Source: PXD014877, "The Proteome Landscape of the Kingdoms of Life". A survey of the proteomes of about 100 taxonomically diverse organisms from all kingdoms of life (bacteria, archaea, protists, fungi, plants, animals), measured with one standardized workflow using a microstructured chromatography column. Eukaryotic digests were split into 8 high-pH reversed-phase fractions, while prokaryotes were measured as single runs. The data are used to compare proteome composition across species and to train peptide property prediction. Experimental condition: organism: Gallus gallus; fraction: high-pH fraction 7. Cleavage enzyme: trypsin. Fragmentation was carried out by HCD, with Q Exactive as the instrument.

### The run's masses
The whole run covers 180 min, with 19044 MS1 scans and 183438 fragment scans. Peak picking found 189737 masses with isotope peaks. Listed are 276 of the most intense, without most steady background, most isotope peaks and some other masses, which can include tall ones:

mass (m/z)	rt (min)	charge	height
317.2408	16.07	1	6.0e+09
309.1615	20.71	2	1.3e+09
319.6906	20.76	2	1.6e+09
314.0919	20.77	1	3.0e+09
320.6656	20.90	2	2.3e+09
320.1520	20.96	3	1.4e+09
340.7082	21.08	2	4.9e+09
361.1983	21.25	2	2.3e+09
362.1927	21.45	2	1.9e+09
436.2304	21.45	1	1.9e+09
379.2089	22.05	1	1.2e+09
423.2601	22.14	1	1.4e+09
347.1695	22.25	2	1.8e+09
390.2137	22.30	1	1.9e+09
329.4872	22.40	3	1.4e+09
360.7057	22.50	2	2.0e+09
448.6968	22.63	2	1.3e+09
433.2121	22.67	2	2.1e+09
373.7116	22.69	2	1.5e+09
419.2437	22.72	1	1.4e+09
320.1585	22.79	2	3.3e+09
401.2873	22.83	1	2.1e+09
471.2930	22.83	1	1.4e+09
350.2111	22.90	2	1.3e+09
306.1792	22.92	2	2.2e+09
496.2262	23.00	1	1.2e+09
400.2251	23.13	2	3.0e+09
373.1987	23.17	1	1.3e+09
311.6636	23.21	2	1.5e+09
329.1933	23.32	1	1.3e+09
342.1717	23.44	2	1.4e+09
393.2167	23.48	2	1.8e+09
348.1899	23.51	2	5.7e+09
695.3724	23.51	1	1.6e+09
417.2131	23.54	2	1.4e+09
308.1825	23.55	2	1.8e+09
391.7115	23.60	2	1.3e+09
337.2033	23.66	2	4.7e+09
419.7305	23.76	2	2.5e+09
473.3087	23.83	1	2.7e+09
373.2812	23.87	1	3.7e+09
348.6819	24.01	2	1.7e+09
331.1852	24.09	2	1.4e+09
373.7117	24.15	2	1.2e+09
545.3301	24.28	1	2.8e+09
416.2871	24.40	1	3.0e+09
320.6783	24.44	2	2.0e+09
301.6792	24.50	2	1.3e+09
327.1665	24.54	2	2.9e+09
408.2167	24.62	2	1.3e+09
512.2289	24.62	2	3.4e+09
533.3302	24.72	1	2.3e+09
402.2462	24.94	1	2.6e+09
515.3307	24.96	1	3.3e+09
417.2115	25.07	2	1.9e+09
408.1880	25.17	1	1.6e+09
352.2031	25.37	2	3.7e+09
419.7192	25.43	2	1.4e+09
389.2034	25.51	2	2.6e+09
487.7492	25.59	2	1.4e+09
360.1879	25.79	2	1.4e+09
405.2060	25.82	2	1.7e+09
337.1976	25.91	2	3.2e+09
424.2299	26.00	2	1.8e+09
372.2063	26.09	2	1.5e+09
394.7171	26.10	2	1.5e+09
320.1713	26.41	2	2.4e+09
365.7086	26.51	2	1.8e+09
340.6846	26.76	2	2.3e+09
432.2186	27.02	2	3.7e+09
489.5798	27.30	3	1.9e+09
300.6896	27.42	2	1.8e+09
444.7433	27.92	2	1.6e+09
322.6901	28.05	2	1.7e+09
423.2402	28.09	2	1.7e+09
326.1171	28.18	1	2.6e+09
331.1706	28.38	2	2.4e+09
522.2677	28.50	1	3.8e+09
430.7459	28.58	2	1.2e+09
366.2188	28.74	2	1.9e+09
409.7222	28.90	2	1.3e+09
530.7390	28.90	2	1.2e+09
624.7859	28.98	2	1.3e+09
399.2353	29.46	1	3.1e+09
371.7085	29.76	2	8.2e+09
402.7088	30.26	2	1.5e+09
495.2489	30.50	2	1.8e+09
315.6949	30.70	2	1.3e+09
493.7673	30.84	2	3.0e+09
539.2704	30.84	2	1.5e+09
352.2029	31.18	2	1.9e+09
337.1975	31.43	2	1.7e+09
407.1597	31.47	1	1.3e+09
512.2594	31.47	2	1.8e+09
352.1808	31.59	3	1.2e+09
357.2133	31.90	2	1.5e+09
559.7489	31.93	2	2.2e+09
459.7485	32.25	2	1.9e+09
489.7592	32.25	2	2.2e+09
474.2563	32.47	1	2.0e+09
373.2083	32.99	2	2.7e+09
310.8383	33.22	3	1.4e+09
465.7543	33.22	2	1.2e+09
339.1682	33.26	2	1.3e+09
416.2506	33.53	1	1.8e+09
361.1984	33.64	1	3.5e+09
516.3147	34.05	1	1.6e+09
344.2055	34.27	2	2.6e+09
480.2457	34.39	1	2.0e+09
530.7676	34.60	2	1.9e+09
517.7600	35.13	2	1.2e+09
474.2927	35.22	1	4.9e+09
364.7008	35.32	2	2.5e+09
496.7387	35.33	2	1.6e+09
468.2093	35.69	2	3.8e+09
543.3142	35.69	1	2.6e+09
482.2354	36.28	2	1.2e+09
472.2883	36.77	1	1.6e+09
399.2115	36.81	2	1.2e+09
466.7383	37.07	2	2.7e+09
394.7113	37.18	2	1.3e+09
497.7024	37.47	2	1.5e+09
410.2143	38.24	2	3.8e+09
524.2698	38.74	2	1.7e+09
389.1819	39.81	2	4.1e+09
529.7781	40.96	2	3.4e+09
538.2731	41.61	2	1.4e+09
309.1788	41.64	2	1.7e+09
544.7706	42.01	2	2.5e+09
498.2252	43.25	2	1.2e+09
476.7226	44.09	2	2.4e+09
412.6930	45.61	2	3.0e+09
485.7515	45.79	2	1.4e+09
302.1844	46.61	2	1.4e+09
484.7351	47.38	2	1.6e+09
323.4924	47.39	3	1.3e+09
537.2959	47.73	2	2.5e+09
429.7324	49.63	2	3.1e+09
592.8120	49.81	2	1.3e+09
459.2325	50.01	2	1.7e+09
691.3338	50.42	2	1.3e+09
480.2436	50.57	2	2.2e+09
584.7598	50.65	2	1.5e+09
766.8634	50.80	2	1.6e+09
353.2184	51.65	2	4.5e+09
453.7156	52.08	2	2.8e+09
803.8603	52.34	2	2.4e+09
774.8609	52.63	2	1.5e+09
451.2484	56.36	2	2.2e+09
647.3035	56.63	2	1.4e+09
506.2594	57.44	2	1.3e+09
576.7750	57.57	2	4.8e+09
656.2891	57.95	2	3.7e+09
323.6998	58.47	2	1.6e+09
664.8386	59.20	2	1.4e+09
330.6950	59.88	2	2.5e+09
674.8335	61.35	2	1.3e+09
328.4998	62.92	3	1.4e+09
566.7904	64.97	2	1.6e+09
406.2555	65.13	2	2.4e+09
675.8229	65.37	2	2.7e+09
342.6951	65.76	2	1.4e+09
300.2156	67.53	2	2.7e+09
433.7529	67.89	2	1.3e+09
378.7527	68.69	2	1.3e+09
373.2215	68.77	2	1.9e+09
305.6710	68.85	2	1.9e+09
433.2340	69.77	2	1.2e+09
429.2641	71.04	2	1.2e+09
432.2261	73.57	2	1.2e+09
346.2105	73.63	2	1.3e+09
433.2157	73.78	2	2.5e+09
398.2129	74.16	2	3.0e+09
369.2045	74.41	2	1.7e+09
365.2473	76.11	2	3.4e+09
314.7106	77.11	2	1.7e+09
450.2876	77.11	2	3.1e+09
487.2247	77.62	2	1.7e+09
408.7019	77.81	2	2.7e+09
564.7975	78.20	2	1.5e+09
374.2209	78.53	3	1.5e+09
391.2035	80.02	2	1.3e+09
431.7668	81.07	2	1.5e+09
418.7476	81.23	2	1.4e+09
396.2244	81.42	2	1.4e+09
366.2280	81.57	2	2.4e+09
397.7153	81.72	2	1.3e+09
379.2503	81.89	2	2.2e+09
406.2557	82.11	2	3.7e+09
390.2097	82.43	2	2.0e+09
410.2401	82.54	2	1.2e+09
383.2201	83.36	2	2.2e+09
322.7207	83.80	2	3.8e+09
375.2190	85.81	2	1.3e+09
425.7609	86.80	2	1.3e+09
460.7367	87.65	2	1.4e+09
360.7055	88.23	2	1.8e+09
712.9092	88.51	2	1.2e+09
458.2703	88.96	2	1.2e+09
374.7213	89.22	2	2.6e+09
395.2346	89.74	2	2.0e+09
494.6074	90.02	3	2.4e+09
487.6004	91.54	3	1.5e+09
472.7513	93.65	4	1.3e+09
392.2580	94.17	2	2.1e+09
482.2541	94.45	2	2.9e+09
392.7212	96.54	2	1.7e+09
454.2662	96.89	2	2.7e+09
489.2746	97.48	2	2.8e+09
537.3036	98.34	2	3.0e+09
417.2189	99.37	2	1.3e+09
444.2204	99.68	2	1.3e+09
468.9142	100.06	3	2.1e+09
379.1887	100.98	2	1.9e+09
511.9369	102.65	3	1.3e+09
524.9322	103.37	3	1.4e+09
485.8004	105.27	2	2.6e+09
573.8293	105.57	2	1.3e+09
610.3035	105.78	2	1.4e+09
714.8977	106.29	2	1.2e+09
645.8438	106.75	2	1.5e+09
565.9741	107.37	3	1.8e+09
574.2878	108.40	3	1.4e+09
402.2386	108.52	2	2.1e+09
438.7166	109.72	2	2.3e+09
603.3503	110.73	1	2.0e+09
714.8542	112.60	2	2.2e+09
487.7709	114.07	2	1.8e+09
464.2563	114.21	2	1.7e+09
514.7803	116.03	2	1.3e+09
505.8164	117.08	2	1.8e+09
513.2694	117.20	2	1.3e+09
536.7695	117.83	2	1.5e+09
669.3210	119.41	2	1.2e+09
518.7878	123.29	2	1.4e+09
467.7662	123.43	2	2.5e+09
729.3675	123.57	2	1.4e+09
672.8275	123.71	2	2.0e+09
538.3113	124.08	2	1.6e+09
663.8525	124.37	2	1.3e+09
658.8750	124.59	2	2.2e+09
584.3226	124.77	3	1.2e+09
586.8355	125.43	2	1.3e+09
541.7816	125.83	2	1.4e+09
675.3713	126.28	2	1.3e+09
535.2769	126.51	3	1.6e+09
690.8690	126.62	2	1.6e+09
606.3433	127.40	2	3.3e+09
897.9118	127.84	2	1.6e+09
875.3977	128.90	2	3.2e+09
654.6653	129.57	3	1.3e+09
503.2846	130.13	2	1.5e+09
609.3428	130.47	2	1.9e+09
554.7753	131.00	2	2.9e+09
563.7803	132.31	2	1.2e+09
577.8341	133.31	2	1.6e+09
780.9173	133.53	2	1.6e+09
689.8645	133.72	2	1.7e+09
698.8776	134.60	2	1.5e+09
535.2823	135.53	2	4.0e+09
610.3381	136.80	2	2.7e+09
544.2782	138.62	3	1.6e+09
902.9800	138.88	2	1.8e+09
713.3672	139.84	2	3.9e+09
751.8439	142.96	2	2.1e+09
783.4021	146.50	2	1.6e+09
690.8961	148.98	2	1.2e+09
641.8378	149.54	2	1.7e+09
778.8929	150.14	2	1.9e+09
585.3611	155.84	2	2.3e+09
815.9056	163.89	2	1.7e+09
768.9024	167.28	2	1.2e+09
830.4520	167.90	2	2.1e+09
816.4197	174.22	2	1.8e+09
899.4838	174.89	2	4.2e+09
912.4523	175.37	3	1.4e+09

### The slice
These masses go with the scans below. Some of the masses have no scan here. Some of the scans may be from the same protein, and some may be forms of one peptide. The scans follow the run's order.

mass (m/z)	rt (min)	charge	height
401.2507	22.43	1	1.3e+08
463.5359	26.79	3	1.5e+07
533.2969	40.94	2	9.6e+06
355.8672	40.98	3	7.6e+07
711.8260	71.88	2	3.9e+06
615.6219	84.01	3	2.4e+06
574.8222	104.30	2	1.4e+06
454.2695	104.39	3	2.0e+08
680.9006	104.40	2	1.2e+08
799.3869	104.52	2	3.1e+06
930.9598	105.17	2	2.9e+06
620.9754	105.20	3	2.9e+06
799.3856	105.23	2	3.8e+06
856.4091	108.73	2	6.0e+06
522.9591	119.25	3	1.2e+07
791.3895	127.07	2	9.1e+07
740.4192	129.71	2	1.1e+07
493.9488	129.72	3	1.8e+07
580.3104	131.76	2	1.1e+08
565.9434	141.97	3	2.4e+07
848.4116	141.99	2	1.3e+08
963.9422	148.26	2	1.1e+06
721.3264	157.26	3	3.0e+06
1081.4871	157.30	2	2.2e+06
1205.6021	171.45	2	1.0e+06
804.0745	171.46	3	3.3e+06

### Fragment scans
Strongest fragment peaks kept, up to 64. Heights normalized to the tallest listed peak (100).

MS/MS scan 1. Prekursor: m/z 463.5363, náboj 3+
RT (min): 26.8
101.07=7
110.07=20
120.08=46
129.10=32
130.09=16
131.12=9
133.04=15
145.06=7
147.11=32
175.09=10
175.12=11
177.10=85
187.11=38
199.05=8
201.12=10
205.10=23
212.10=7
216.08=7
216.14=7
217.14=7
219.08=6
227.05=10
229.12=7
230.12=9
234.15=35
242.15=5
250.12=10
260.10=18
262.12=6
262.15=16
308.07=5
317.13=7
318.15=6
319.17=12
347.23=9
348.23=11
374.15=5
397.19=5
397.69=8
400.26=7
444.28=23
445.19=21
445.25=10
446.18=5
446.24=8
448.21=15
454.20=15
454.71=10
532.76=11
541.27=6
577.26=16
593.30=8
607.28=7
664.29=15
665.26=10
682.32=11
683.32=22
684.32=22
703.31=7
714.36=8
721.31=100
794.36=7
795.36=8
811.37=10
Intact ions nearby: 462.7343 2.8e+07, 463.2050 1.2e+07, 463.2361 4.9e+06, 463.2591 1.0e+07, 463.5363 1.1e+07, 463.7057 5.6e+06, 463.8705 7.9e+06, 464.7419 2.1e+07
Putative peptide: C[Carbamidomethyl]M[Oxidation]QDQEHPSIK - uncertain
Protein: Importin-5 (IPO5, A0A8V0XP15), if the peptide is right
Fragment matches: y1 at 147.11, y1-18 at 129.10, y4 at 444.28, Imm-H at 110.07, y1-17 at 130.09, a1 at 133.04, y9-17^2+ at 532.76, y3 at 347.23, Imm-Q at 101.07, y9^2+ at 541.27, b2 at 308.07

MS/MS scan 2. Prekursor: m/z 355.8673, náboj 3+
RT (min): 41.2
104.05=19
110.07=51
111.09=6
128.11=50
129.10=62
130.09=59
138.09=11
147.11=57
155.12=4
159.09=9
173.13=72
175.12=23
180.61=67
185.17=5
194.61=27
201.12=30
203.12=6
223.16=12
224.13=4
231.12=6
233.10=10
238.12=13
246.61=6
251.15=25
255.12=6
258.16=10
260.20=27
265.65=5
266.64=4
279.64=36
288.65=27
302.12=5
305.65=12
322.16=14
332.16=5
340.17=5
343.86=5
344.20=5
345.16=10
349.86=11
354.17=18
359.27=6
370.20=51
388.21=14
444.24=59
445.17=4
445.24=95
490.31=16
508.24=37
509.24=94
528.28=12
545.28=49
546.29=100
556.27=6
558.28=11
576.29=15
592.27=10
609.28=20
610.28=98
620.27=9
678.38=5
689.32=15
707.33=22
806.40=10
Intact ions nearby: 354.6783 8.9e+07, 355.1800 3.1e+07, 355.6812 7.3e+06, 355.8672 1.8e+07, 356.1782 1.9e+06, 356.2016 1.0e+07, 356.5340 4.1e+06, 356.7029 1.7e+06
Putative peptide: HLHSTMVIK - secure
Protein: Importin-5 (IPO5, A0A8V0XP15)
Fragment matches: y1-18 at 129.10, y1-17 at 130.09, y1 at 147.11, b3-18 at 370.20, Imm-H at 110.07, b5-18^2+ at 279.64, b5^2+ at 288.65, y2 at 260.20, b3^2+ at 194.61, b2 at 251.15, b6 at 707.33, Imm-M at 104.05, b6^2+ at 354.17, y4 at 490.31, b5 at 576.29, b6-18 at 689.32, b3 at 388.21, b4^2+ at 238.12, a2 at 223.16, b5-18 at 558.28, p-18^3+ at 349.86, b6-18^2+ at 345.16, b7 at 806.40, y3 at 359.27, y6 at 678.38, internal TMV at 332.16, internal MVI at 344.20

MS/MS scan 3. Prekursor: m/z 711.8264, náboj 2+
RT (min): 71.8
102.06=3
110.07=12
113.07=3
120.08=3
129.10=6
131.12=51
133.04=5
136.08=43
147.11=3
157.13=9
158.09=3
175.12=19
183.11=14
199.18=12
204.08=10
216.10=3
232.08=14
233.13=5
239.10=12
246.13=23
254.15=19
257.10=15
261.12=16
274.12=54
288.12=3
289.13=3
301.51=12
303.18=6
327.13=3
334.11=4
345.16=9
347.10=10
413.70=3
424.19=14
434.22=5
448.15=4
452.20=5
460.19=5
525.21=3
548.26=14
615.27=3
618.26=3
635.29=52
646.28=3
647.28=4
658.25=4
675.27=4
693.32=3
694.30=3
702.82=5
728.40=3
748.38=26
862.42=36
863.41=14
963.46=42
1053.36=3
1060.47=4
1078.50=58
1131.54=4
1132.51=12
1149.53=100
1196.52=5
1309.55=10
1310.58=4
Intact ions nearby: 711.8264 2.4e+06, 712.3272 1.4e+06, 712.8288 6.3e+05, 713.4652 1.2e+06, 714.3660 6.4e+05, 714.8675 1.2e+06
Putative peptide: LC[Carbamidomethyl]ADTNLSNMQR - secure
Protein: Importin-5 (IPO5, A0A8V0XP15)
Fragment matches: y10 at 1149.53, y9 at 1078.50, b2 at 274.12, y5 at 635.29, y8 at 963.46, y7 at 862.42, y6 at 748.38, a2 at 246.13, y1 at 175.12, internal C[Carbamidomethyl]A at 232.08, y4 at 548.26, y10-17 at 1132.51, y11 at 1309.55, internal C[Carbamidomethyl]AD at 347.10, internal C[Carbamidomethyl]A-28 at 204.08, b3 at 345.16, y2 at 303.18, b4 at 460.19, p-18^2+ at 702.82, Imm-C(cam) at 133.04, y3 at 434.22, a6 at 647.28, b6 at 675.27, y9-18 at 1060.47, b6-17 at 658.25, internal C[Carbamidomethyl]ADT at 448.15, y11-18^2+ at 646.28, y5-17 at 618.26, y1-17 at 158.09, internal TN at 216.10

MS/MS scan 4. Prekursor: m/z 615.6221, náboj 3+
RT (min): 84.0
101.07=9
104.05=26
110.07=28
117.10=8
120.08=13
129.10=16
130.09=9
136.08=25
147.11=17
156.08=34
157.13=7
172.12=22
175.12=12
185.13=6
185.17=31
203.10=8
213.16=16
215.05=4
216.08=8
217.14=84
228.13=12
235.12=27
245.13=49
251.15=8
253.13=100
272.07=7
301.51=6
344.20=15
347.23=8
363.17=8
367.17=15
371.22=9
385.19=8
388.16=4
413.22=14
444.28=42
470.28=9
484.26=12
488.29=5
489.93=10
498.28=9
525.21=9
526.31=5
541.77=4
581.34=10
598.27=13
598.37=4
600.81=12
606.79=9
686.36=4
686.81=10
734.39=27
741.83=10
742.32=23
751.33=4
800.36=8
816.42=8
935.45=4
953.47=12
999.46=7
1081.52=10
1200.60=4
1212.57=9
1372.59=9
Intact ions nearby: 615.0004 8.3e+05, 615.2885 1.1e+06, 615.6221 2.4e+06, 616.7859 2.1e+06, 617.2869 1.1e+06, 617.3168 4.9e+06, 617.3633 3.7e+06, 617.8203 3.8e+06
Putative peptide: MLVQC[Carbamidomethyl]MQDQEHPSIK picked at isotope +1 - secure
Protein: Importin-5 (IPO5, A0A8V0XP15)
Fragment matches: a2 at 217.14, b2 at 245.13, y4 at 444.28, internal LV-28 at 185.17, Imm-H at 110.07, internal HP at 235.12, Imm-M at 104.05, y12-17^2+ at 742.32, y1 at 147.11, y1-18 at 129.10, internal LV at 213.16, b3 at 344.20, y10-17^2+ at 598.27, y8 at 953.47, internal VQ at 228.13, y12-18^2+ at 741.83, y5 at 581.34, y9 at 1081.52, y11^2+ at 686.81, y10^2+ at 606.79, y11 at 1372.59, y10 at 1212.57, Imm-Q at 101.07, y1-17 at 130.09, y13^2+ at 800.36, y3 at 347.23, y8-18 at 935.45, internal VQC[Carbamidomethyl] at 388.16

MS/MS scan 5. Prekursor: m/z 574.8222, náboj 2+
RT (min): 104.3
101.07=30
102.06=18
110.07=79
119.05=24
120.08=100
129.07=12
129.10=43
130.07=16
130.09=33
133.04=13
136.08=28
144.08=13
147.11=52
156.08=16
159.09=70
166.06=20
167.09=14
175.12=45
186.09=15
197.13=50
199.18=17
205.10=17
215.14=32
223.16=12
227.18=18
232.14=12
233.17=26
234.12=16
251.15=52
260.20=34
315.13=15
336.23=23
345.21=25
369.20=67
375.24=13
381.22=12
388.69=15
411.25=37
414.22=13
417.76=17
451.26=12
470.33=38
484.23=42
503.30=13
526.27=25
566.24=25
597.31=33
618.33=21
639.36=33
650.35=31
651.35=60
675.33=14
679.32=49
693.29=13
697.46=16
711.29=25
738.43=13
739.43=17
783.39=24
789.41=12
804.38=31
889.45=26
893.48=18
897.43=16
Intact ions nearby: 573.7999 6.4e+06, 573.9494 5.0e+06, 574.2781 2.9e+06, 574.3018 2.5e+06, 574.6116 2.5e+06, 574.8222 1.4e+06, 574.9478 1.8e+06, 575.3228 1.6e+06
Putative peptide: ANEHNIPLLK - secure
Protein: Importin-5 (IPO5, A0A8V0XP15)
Fragment matches: Imm-H at 110.07, y1 at 147.11, b6 at 679.32, y1-18 at 129.10, y4 at 470.33, y2 at 260.20, y1-17 at 130.09, b8 at 889.45, b5 at 566.24, Imm-E at 102.06, y7^2+ at 417.76, y6 at 697.46, b2 at 186.09, b3 at 315.13, b7^2+ at 388.69

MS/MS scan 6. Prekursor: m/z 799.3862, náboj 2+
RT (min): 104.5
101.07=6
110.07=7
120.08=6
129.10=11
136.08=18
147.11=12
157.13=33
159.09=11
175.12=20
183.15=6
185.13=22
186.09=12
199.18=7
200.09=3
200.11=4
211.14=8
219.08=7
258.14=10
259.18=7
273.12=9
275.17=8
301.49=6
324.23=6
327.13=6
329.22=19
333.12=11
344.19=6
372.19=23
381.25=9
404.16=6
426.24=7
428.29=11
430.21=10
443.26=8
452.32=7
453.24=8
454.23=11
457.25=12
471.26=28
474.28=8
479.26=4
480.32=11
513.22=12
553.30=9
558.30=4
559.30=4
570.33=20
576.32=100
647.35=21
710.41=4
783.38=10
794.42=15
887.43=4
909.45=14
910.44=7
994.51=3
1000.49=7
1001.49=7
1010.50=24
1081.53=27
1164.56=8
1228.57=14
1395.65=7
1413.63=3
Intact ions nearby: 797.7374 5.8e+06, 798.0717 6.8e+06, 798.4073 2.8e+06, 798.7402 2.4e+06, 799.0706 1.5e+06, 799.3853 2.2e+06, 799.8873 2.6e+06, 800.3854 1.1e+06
Putative peptide: AIGQM[Oxidation]ATDFAPGFQK - secure
Protein: Importin-5 (IPO5, A0A8V0XP15)
Fragment matches: y5 at 576.32, a2 at 157.13, y10 at 1081.53, y9 at 1010.50, b2 at 185.13, y6 at 647.35, y7 at 794.42, y11 at 1228.57, y8 at 909.45, internal GQ at 186.09, y1 at 147.11, y1-18 at 129.10, internal GQM[Oxidation] at 333.12, y2-17 at 258.14, internal PGFQ at 430.21, y2 at 275.17, y11-64 at 1164.56, b5-64 at 453.24, y13-18 at 1395.65, internal M[Oxidation]A at 219.08, Imm-Q at 101.07, internal GQM[Oxidation]A at 404.16, Imm-F at 120.08, y4 at 479.26, b9-64 at 887.43, y5-17 at 559.30, y13 at 1413.63

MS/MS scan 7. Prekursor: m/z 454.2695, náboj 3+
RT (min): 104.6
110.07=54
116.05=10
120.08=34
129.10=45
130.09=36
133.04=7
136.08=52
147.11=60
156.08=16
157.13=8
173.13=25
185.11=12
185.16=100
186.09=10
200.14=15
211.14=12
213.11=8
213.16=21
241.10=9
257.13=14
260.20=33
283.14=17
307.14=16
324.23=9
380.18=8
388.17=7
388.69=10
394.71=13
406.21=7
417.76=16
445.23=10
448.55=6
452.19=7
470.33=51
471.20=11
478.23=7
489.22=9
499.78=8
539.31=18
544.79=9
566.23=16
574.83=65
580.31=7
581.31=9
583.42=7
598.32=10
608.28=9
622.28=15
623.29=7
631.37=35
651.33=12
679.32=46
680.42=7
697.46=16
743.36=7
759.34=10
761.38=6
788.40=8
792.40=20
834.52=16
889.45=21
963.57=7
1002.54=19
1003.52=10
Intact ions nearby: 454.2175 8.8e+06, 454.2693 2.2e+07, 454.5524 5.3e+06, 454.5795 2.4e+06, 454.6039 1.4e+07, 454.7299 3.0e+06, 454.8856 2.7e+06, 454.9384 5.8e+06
Relative to scan 5, the neutral mass is about 212.16 Da heavier. The peaks in common include scan 5's y1, y2, y4, y6 and y7^2+.
Putative peptide: VLANEHNIPLLK - secure
Protein: Importin-5 (IPO5, A0A8V0XP15)
Fragment matches: a2 at 185.16, y10^2+ at 574.83, y1 at 147.11, Imm-H at 110.07, y4 at 470.33, y1-18 at 129.10, y1-17 at 130.09, y11^2+ at 631.37, y2 at 260.20, b2 at 213.16, y9^2+ at 539.31, y7 at 834.52, y7^2+ at 417.76, y6 at 697.46, internal IP at 211.14, internal AN at 186.09, internal IPL at 324.23, y5 at 583.42, internal ANEH at 452.19, y8 at 963.57

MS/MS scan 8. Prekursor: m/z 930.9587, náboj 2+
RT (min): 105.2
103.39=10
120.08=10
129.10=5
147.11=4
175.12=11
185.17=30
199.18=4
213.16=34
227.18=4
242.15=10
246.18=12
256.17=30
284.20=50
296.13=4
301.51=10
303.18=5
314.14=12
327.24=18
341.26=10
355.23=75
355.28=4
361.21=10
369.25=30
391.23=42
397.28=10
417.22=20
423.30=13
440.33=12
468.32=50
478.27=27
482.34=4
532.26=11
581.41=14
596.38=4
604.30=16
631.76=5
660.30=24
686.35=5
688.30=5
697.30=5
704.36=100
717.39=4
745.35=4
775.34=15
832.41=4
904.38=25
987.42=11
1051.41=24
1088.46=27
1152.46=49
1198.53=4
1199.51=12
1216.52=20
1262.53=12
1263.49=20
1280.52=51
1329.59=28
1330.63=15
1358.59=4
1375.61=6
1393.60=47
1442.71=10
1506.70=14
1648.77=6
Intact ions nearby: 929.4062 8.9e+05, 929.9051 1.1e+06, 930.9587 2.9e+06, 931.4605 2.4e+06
Putative peptide: VIAALLQTM[Oxidation]EDQDNQR - secure
Protein: Importin-5 (IPO5, A0A8V0XP15)
Fragment matches: b4 at 355.23, y10 at 1280.52, b3 at 284.20, b5 at 468.32, y9 at 1152.46, y11 at 1393.60, b2 at 213.16, a2 at 185.17, internal IAAL at 369.25, internal IAA at 256.17, y9-64 at 1088.46, y7 at 904.38, y8 at 1051.41, y5 at 660.30, y10-17 at 1263.49, y10-64 at 1216.52, y3 at 417.22, a4 at 327.24, y6 at 775.34, y12 at 1506.70, b6 at 581.41, y10-18 at 1262.53, a5 at 440.33, y1 at 175.12, y8-64 at 987.42, y4 at 532.26, internal LQ at 242.15, y14 at 1648.77, y11-18 at 1375.61, y11-18^2+ at 688.30, y10-18^2+ at 631.76, y2 at 303.18, y11^2+ at 697.30, internal LL-28 at 199.18, internal LL at 227.18

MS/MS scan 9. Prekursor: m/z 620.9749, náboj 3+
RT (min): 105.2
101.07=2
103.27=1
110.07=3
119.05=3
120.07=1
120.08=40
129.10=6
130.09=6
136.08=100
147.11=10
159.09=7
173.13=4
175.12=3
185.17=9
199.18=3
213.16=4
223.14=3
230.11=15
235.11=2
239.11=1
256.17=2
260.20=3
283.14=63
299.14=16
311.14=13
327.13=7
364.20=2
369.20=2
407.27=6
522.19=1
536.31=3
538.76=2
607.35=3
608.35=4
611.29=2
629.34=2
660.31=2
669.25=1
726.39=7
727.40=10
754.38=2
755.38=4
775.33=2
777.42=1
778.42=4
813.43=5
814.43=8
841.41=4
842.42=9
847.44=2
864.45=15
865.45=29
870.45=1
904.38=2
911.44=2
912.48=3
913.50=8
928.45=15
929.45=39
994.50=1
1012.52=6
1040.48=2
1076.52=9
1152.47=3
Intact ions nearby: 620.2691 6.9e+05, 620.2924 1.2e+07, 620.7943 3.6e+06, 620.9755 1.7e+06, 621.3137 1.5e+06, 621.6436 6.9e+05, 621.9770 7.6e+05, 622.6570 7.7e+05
The same neutral mass as scan 8, at another charge and at about the same time. Recurring here: scan 8's b2, y1, y5, y6, y7 and y9.
Putative peptide: VIAALLQTM[Oxidation]EDQDNQR - probable
Protein: Importin-5 (IPO5, A0A8V0XP15)
Fragment matches: a2 at 185.17, b2 at 213.16, y1 at 175.12, y9 at 1152.47, y7 at 904.38, y5 at 660.31, Imm-Q at 101.07, y6 at 775.33

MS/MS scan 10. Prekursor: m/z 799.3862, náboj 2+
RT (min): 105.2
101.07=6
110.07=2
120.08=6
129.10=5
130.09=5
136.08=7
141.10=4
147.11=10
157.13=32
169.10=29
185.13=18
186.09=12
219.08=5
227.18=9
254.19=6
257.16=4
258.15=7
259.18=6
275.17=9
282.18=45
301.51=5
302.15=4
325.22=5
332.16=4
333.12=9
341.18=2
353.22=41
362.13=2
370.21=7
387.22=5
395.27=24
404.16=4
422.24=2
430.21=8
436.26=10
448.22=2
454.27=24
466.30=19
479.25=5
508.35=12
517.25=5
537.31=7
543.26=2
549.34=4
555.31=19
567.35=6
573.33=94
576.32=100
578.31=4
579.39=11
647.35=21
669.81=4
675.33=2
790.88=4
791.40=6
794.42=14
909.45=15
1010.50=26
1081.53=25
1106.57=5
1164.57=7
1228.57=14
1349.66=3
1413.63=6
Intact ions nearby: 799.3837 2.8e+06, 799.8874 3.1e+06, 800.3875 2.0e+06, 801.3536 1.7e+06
Same precursor as scan 6. Recurring here: scan 6's y4, y5, y6, y7, y8, y9, y10 and y11.
Putative peptide: AIGQM[Oxidation]ATDFAPGFQK - secure
Protein: Importin-5 (IPO5, A0A8V0XP15)
Fragment matches: y5 at 576.32, a2 at 157.13, internal AP at 169.10, y9 at 1010.50, y10 at 1081.53, y6 at 647.35, b2 at 185.13, y8 at 909.45, y11 at 1228.57, y7 at 794.42, internal GQ at 186.09, y1 at 147.11, internal GQM[Oxidation] at 333.12, y2 at 275.17, internal PGFQ at 430.21, y2-17 at 258.15, b4 at 370.21, y11-64 at 1164.57, Imm-F at 120.08, Imm-Q at 101.07, y4 at 479.25, y1-17 at 130.09, y1-18 at 129.10, internal M[Oxidation]A at 219.08, b5 at 517.25, y2-18 at 257.16, internal GQM[Oxidation]A at 404.16, p-17^2+ at 790.88, internal PGF at 302.15, internal AP-28 at 141.10, y12-18^2+ at 669.81, y3 at 422.24

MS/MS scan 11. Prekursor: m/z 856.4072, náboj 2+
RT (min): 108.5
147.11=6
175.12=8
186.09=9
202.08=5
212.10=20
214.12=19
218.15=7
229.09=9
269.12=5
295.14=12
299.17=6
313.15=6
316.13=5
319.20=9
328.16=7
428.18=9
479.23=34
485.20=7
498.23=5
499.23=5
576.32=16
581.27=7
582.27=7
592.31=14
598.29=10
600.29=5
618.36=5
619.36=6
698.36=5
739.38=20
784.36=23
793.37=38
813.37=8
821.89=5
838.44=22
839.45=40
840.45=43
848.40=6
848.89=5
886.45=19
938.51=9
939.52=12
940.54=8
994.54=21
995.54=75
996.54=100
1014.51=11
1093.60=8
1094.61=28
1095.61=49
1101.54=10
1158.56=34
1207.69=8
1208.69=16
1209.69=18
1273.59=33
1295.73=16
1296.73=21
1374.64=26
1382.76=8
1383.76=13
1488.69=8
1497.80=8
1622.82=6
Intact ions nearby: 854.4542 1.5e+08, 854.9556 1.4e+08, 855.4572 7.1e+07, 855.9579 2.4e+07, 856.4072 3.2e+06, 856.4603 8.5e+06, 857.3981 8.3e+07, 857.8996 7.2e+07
Putative peptide: no peptide assigned

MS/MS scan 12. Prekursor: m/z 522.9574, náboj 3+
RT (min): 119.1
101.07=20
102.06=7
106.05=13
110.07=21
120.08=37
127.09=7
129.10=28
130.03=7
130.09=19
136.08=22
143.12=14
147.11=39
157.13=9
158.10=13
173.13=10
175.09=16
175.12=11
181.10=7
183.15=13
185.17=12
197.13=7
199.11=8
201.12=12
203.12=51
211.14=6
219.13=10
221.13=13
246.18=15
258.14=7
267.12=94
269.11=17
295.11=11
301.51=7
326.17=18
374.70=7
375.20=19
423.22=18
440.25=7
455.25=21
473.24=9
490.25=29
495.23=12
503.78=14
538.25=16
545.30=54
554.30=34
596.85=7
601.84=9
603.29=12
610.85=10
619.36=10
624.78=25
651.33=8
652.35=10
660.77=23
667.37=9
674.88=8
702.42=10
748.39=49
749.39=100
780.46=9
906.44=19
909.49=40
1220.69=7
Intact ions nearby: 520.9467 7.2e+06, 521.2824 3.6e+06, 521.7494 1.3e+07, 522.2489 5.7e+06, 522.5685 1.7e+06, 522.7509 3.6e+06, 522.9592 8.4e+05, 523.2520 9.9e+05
Putative peptide: YLRPHLEPTLQLS - secure
Protein: Importin-5 (IPO5, A0A8V0XP15)
Fragment matches: b9-18^2+ at 545.30, b7 at 909.49, b9^2+ at 554.30, Imm-Y at 136.08, Imm-H at 110.07, b7^2+ at 455.25, Imm-Q at 101.07, b8^2+ at 503.78, y1 at 106.05, y2-18 at 201.12, y2 at 219.13, b10^2+ at 610.85, b6 at 780.46, b10-18^2+ at 601.84, b5 at 667.37, b11^2+ at 674.88, Imm-E at 102.06, internal PTLQ at 440.25, b10 at 1220.69

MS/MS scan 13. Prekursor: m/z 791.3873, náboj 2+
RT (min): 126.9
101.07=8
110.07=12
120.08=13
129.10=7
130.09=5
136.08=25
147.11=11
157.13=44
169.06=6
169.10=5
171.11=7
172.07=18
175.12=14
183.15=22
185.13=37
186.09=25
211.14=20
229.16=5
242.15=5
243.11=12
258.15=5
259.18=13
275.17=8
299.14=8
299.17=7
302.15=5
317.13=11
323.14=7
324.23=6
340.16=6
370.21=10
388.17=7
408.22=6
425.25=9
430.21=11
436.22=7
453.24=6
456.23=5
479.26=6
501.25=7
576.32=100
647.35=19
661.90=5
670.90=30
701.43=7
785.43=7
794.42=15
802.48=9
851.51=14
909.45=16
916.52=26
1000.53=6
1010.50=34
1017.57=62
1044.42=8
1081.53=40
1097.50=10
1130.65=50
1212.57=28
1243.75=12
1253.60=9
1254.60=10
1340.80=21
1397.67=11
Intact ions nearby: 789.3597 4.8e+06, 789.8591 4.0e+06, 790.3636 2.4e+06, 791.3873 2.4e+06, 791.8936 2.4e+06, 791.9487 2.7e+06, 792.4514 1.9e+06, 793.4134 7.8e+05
Compared with scan 6, this peptide measures about 16.00 Da lighter. Recurring here: scan 6's y2, y4, y5, y6, y7, y8, y9 and y10. Shifted by that mass: that scan's y11 to 1212.57, y13 to 1397.67.
Putative peptide: AIGQMATDFAPGFQK - secure
Protein: Importin-5 (IPO5, A0A8V0XP15)
Fragment matches: y5 at 576.32, a2 at 157.13, y10 at 1081.53, b2 at 185.13, y9 at 1010.50, y11 at 1212.57, internal GQ at 186.09, y6 at 647.35, y8 at 909.45, y7 at 794.42, Imm-F at 120.08, internal IGQM at 430.21, y1 at 147.11, internal GQM at 317.13, y13 at 1397.67, b4 at 370.21, Imm-Q at 101.07, y2 at 275.17, internal IG at 171.11, y1-18 at 129.10, internal IGQ at 299.17, b5 at 501.25, internal GQMA at 388.17, y4 at 479.26, y2-17 at 258.15, y1-17 at 130.09, b3 at 242.15, internal AP at 169.10, internal PGF at 302.15

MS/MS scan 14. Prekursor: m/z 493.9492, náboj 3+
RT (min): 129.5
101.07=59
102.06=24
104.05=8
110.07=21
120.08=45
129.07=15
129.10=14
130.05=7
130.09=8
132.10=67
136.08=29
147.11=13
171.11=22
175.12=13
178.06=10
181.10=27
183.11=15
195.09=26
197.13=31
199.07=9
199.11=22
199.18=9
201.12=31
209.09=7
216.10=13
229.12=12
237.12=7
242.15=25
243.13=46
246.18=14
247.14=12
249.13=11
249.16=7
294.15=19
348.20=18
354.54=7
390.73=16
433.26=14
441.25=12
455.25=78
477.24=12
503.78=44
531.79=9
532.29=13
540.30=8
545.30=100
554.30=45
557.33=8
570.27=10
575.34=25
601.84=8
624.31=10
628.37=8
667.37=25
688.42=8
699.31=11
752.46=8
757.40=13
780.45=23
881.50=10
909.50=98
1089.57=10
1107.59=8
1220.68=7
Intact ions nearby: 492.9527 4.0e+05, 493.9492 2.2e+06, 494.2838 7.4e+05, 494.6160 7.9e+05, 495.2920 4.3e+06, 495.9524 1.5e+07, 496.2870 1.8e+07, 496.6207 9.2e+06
Against scan 12, this peptide measures about 87.02 Da lighter. Shared peaks include that scan's b5, b6, b7, b7^2+, b8^2+, b9^2+ and b10. Shifted by that mass: scan 12's y2 to 132.10 (y1 here).
Putative peptide: YLRPHLEPTLQL - secure
Protein: Importin-5 (IPO5, A0A8V0XP15)
Fragment matches: b9-18^2+ at 545.30, b7 at 909.50, b7^2+ at 455.25, y1 at 132.10, Imm-Q at 101.07, y2-17 at 243.13, b9^2+ at 554.30, b8^2+ at 503.78, Imm-Y at 136.08, internal PT-18 at 181.10, y2-18 at 242.15, b5 at 667.37, Imm-E at 102.06, b6 at 780.45, internal PT at 199.11, internal PT-28 at 171.11, Imm-H at 110.07, internal PHL at 348.20, b6^2+ at 390.73, b3 at 433.26, internal PHLE at 477.24, a7 at 881.50, a6 at 752.46, b10-18^2+ at 601.84, b9 at 1107.59, b10 at 1220.68, a2 at 249.16

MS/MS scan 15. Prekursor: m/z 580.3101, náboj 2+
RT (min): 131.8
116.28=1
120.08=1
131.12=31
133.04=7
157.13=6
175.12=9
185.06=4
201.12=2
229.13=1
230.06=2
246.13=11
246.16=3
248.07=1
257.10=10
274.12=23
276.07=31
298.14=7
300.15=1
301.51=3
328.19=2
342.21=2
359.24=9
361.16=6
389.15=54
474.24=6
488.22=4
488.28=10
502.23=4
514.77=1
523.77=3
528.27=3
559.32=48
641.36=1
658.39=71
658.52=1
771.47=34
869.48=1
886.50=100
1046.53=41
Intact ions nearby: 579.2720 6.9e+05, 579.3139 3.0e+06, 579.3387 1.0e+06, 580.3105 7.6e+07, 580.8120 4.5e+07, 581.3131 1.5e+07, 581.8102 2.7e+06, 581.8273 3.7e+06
Putative peptide: IC[Carbamidomethyl]DIVAELAR - secure
Protein: Importin-5 (IPO5, A0A8V0XP15)
Fragment matches: y8 at 886.50, y6 at 658.39, b3 at 389.15, y5 at 559.32, y9 at 1046.53, y7 at 771.47, internal C[Carbamidomethyl]D at 276.07, b2 at 274.12, a2 at 246.13, y4 at 488.28, y1 at 175.12, y3 at 359.24, Imm-C(cam) at 133.04, a4 at 474.24, a3 at 361.16, b4 at 502.23, internal C[Carbamidomethyl]DIV at 488.22, y2 at 246.16, y9^2+ at 523.77, internal DIV at 328.19, y3-17 at 342.21, internal C[Carbamidomethyl]D-28 at 248.07, y8-17 at 869.48, y2-17 at 229.13, y6-17 at 641.36, internal VAE at 300.15

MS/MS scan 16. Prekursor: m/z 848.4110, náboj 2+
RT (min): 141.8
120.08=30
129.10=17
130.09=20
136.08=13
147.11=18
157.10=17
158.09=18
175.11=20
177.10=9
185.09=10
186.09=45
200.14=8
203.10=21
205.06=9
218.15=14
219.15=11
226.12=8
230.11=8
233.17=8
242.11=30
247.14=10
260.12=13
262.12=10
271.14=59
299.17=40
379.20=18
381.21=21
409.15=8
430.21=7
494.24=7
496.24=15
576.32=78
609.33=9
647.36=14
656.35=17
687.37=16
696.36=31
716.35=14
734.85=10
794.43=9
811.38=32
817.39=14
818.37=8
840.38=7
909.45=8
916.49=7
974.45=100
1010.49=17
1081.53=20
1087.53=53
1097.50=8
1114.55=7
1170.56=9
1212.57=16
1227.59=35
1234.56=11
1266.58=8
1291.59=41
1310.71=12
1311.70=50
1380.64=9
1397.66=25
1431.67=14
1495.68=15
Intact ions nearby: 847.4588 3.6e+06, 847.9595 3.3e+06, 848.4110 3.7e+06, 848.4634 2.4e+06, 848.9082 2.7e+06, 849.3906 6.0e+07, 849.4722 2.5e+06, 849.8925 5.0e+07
Compared with scan 13, the neutral mass is about 114.05 Da heavier. Shared peaks include that scan's y1, y5, y6, y8, y9, y10, y11 and y13. Shifted by that mass: that scan's b2 to 299.17 (b3 here).
Putative peptide: NAIGQMATDFAPGFQK - secure
Protein: Importin-5 (IPO5, A0A8V0XP15)
Fragment matches: y5 at 576.32, b2 at 186.09, b3 at 299.17, Imm-F at 120.08, y13 at 1397.66, y10 at 1081.53, y1-17 at 130.09, a2 at 158.09, y1 at 147.11, y9 at 1010.49, y1-18 at 129.10, y11 at 1212.57, y6 at 647.36, y13-17 at 1380.64, y8 at 909.45, internal APG at 226.12, internal PGFQ at 430.21

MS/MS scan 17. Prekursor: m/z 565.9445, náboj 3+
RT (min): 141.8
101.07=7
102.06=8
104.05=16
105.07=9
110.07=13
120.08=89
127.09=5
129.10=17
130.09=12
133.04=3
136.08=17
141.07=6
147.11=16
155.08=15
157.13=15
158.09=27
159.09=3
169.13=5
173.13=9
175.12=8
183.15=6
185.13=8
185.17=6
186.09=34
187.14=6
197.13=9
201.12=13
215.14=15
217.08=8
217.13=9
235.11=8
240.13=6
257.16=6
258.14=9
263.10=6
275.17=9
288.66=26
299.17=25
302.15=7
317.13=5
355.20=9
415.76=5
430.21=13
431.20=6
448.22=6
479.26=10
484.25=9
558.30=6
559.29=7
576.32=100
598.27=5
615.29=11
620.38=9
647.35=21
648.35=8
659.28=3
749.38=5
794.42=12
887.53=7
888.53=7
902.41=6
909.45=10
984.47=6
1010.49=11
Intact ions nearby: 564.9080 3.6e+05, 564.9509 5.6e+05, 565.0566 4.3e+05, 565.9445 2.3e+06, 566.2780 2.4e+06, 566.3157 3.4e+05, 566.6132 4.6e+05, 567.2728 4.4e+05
The same neutral mass as scan 16, in a different charge state and at about the same time. Shared peaks include that scan's b2, b3, y1, y5, y6, y8 and y9.
Putative peptide: NAIGQMATDFAPGFQK - secure
Protein: Importin-5 (IPO5, A0A8V0XP15)
Fragment matches: y5 at 576.32, Imm-F at 120.08, b2 at 186.09, a2 at 158.09, y5^2+ at 288.66, b3 at 299.17, y6 at 647.35, y1-18 at 129.10, y1 at 147.11, Imm-M at 104.05, internal AI-28 at 157.13, internal PG at 155.08, internal IGQM at 430.21, y7 at 794.42, y1-17 at 130.09, y9 at 1010.49, b6 at 615.29, y8 at 909.45, y4 at 479.26, b5 at 484.25, y2-17 at 258.14, y2 at 275.17, internal DF-28 at 235.11, internal TD at 217.08, internal AI at 185.13, internal PGF at 302.15, Imm-Q at 101.07, y4^2+ at 240.13, b9 at 902.41, internal DF at 263.10, y2-18 at 257.16, internal GQM at 317.13, b6-17 at 598.27, internal PG-28 at 127.09

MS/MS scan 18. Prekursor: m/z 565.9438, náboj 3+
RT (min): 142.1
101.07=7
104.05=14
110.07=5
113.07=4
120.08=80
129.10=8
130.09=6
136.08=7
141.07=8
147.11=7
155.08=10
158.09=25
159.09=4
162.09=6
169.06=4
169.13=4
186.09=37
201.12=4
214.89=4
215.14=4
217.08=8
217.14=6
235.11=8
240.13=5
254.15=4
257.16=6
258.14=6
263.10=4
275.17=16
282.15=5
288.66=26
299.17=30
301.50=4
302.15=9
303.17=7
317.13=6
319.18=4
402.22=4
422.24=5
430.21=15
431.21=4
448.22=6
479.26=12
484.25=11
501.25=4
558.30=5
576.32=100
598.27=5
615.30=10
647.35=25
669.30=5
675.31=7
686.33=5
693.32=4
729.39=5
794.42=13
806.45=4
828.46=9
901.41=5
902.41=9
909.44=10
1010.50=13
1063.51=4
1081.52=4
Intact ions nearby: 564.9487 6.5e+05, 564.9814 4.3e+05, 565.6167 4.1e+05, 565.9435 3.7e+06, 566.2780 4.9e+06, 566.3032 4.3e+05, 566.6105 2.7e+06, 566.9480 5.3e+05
Same precursor as scan 17 and at about the same time. Recurring here: scan 17's y4, y4^2+, y5, y5^2+, y6, y7, y8 and y9.
Putative peptide: NAIGQMATDFAPGFQK - secure
Protein: Importin-5 (IPO5, A0A8V0XP15)
Fragment matches: y5 at 576.32, Imm-F at 120.08, b2 at 186.09, b3 at 299.17, y5^2+ at 288.66, a2 at 158.09, y6 at 647.35, y2 at 275.17, internal IGQM at 430.21, Imm-M at 104.05, y7 at 794.42, y9 at 1010.50, y4 at 479.26, b5 at 484.25, y8 at 909.44, b6 at 615.30, internal PG at 155.08, b9 at 902.41, internal PGF at 302.15, internal TD at 217.08, y1-18 at 129.10, internal DF-28 at 235.11, y1 at 147.11, Imm-Q at 101.07, y1-17 at 130.09, y2-17 at 258.14, internal GQM at 317.13, y2-18 at 257.16, b3-17 at 282.15, b7-17 at 669.30, y4^2+ at 240.13, b7 at 686.33, b6-17 at 598.27, y3 at 422.24, y10-18 at 1063.51, internal DF at 263.10, y10 at 1081.52, b2-17 at 169.06

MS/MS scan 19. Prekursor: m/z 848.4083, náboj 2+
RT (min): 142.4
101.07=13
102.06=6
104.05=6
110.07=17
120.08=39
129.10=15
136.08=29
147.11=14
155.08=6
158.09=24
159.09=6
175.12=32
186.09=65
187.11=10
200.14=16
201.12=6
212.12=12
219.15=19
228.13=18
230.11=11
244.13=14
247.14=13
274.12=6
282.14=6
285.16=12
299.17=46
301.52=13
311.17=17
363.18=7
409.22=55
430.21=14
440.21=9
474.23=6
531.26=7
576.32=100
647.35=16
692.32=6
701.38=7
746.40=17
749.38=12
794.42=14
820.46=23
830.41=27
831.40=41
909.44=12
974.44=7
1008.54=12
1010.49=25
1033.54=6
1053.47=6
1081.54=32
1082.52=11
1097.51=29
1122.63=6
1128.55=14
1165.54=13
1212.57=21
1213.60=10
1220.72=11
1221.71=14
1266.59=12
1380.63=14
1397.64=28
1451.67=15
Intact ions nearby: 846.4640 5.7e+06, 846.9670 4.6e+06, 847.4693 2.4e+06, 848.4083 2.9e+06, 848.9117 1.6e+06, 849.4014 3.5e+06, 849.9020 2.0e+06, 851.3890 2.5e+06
The same precursor as scan 16. Shared peaks include that scan's y1, y5, y6, y8, y9, y10, y11 and y13.
Putative peptide: NAIGQMATDFAPGFQK - secure
Protein: Importin-5 (IPO5, A0A8V0XP15)
Fragment matches: y5 at 576.32, b2 at 186.09, b3 at 299.17, Imm-F at 120.08, y10 at 1081.54, y13 at 1397.64, y9 at 1010.49, a2 at 158.09, y11 at 1212.57, y6 at 647.35, y1-18 at 129.10, y13-17 at 1380.63, y1 at 147.11, internal IGQM at 430.21, y7 at 794.42, Imm-Q at 101.07, y8 at 909.44, b3-17 at 282.14, Imm-M at 104.05, internal PG at 155.08

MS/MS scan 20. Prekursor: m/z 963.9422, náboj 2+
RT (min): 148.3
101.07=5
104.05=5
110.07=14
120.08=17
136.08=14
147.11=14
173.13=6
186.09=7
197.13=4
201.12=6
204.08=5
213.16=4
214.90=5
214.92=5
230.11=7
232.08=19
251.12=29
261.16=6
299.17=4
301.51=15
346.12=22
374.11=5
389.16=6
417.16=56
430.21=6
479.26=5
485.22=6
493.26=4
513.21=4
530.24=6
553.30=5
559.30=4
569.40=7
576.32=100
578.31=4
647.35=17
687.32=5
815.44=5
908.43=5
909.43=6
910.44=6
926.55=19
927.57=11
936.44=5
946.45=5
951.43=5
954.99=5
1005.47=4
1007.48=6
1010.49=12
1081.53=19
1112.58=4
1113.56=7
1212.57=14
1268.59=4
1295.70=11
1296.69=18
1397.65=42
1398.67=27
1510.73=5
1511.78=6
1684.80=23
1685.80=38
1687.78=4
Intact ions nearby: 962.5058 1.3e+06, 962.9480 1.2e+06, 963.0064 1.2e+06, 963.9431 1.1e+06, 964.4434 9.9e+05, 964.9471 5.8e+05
Against scan 17, this peptide measures about 231.06 Da heavier. Shared peaks include scan 17's y1, y4, y5, y6 and y9. Shifted by that mass: that scan's b2 to 417.16 (b4 here).
Putative peptide: AC[Carbamidomethyl]NAIGQMATDFAPGFQK - secure
Protein: Importin-5 (IPO5, A0A8V0XP15)
Fragment matches: y5 at 576.32, b4 at 417.16, y13 at 1397.65, b3 at 346.12, b2 at 232.08, y10 at 1081.53, y6 at 647.35, Imm-F at 120.08, y1 at 147.11, y11 at 1212.57, y9 at 1010.49, internal NA at 186.09, b5 at 530.24, internal IGQM at 430.21, a4 at 389.16, y14 at 1510.73, Imm-Q at 101.07, Imm-M at 104.05, y4 at 479.26, b5-17 at 513.21, internal NAI at 299.17

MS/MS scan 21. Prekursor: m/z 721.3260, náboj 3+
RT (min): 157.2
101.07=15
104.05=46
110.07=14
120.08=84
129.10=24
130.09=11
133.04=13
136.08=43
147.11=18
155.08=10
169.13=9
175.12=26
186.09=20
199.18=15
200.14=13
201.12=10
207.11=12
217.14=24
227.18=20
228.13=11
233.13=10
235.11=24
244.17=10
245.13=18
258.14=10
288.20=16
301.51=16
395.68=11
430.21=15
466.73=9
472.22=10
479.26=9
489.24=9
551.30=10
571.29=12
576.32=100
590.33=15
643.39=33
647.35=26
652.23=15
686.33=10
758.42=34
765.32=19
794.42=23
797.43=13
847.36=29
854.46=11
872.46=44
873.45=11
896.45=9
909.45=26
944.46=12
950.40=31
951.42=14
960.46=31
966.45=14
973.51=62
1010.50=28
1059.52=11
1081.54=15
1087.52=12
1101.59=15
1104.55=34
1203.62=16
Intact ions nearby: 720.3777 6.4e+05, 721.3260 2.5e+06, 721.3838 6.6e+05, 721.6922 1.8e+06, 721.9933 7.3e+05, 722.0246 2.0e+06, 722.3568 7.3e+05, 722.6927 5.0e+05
Relative to scan 20, this peptide measures about 235.09 Da heavier. Recurring here: that scan's y1, y4, y5, y6, y9 and y10. Moved by the same mass: that scan's b4 to 652.23 (b6 here), b5 to 765.32 (b7 here).
Putative peptide: YAAC[Carbamidomethyl]N[Deamidated]AIGQMATDFAPGFQK - probable
Protein: Importin-5 (IPO5, A0A8V0XP15)
Fragment matches: y5 at 576.32, Imm-F at 120.08, Imm-M at 104.05, Imm-Y at 136.08, b9 at 950.40, y9 at 1010.50, y8 at 909.45, y6 at 647.35, y1-18 at 129.10, b2 at 235.11, y7 at 794.42, internal GQ at 186.09, b7 at 765.32, y1 at 147.11, internal IGQM at 430.21, b6 at 652.23, y10 at 1081.54, Imm-Q at 101.07, Imm-C(cam) at 133.04, a2 at 207.11, y1-17 at 130.09, internal PG at 155.08, y2-17 at 258.14, y4 at 479.26

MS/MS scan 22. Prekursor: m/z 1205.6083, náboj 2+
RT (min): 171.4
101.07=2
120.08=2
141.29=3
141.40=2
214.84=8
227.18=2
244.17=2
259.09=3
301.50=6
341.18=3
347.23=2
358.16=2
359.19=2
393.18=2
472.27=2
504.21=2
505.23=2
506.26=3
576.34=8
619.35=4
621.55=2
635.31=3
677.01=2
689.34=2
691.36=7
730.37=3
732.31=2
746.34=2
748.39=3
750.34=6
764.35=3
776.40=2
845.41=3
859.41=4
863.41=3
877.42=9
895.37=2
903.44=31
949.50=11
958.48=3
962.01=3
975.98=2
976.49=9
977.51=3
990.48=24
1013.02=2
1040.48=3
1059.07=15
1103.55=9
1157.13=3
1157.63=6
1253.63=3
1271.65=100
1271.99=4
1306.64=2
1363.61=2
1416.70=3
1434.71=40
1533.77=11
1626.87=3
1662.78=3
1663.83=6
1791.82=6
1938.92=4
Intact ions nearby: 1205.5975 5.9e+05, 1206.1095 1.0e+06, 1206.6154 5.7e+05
Putative peptide: LLSSAFEEVYPALSPDDQTSLK - secure
Protein: Importin-5 (IPO5, A0A8V0XP15)
Fragment matches: y12 at 1271.65, y13 at 1434.71, y8 at 903.44, y9 at 990.48, y14 at 1533.77, y10 at 1103.55, b8 at 877.42, b9 at 976.49, y5 at 576.34, y6 at 691.36, b6 at 619.35, y17 at 1938.92, b8-18 at 859.41, y12-18 at 1253.63, b7-18 at 730.37, b9-18 at 958.48, internal EE at 259.09, b7 at 748.39, y13-18 at 1416.70, y19-17^2+ at 1040.48, b2 at 227.18, b5 at 472.27, internal SSAF at 393.18, internal LSSA at 359.19, internal EEV at 358.16, y3 at 347.23, Imm-Q at 101.07, internal FEEV at 505.23, Imm-F at 120.08

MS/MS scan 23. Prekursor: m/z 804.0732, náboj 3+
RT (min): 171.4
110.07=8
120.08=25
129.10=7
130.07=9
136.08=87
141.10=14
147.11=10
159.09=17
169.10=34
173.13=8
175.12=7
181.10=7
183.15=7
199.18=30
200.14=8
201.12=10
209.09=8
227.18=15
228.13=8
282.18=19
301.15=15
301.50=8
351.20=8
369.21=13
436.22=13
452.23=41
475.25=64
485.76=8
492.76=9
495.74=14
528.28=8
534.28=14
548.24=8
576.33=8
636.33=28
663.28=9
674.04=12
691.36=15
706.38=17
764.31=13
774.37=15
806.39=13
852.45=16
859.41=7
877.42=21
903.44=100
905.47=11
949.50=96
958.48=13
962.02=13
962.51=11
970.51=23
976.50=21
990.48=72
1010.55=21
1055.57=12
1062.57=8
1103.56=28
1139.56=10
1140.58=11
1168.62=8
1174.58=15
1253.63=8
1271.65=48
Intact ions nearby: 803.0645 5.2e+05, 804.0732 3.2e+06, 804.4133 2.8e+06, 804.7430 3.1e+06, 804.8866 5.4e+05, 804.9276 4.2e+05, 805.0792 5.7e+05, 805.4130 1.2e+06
Same neutral mass as scan 22, in a different charge state and at about the same time. Shared peaks include scan 22's b8, b9, y5, y6, y8, y9, y10 and y12.
Putative peptide: LLSSAFEEVYPALSPDDQTSLK - secure
Protein: Importin-5 (IPO5, A0A8V0XP15)
Fragment matches: y8 at 903.44, Imm-Y at 136.08, y9 at 990.48, y12 at 1271.65, y8^2+ at 452.23, internal PA at 169.10, a2 at 199.18, y10 at 1103.56, y12^2+ at 636.33, Imm-F at 120.08, b9 at 976.50, b8 at 877.42, internal PAL at 282.18, b2 at 227.18, y6 at 691.36, y9^2+ at 495.74, internal PA-28 at 141.10, y7 at 806.39, internal PALS at 369.21, b9-18 at 958.48, y1 at 147.11, internal LS at 201.12, b10 at 1139.56, y12-18 at 1253.63, internal LS-28 at 173.13, y5 at 576.33, b8-18 at 859.41, y1-18 at 129.10

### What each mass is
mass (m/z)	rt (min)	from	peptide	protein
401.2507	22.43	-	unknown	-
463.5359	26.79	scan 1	C[Carbamidomethyl]M[Oxidation]QDQEHPSIK (uncertain)	IPO5, if the peptide is right
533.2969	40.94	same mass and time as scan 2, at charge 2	HLHSTMVIK	IPO5
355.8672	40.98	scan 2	HLHSTMVIK	IPO5
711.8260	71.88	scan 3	LC[Carbamidomethyl]ADTNLSNMQR	IPO5
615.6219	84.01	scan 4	MLVQC[Carbamidomethyl]MQDQEHPSIK picked at isotope +1	IPO5
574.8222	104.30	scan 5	ANEHNIPLLK	IPO5
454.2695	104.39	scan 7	VLANEHNIPLLK	IPO5
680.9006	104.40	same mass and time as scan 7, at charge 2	VLANEHNIPLLK	IPO5
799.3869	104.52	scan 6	AIGQM[Oxidation]ATDFAPGFQK	IPO5
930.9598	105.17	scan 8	VIAALLQTM[Oxidation]EDQDNQR	IPO5
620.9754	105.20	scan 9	VIAALLQTM[Oxidation]EDQDNQR	IPO5
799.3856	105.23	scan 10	AIGQM[Oxidation]ATDFAPGFQK	IPO5
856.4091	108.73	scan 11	unknown	-
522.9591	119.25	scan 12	YLRPHLEPTLQLS	IPO5
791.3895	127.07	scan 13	AIGQMATDFAPGFQK	IPO5
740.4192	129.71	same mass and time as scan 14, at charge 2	YLRPHLEPTLQL	IPO5
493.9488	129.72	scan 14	YLRPHLEPTLQL	IPO5
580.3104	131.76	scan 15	IC[Carbamidomethyl]DIVAELAR	IPO5
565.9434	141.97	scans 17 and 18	NAIGQMATDFAPGFQK	IPO5
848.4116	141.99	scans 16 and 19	NAIGQMATDFAPGFQK	IPO5
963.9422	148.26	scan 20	AC[Carbamidomethyl]NAIGQMATDFAPGFQK	IPO5
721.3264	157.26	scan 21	YAAC[Carbamidomethyl]N[Deamidated]AIGQMATDFAPGFQK	IPO5
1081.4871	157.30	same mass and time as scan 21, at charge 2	YAAC[Carbamidomethyl]N[Deamidated]AIGQMATDFAPGFQK	IPO5
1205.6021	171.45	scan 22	LLSSAFEEVYPALSPDDQTSLK	IPO5
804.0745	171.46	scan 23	LLSSAFEEVYPALSPDDQTSLK	IPO5

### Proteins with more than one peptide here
- Scans 2, 3, 4, 5, 6, 7, 8, 9, 10, 12, 13, 14, 15, 16, 17, 18, 19, 20, 21, 22 and 23: 14 peptides of Importin-5 (IPO5, A0A8V0XP15). These scans cover residues 131-152, 171-180, 238-252, 263-274, 312-324, 327-338, 479-498, 504-519 and 550-558 of its 1159 residues. Scan 1 may belong here too.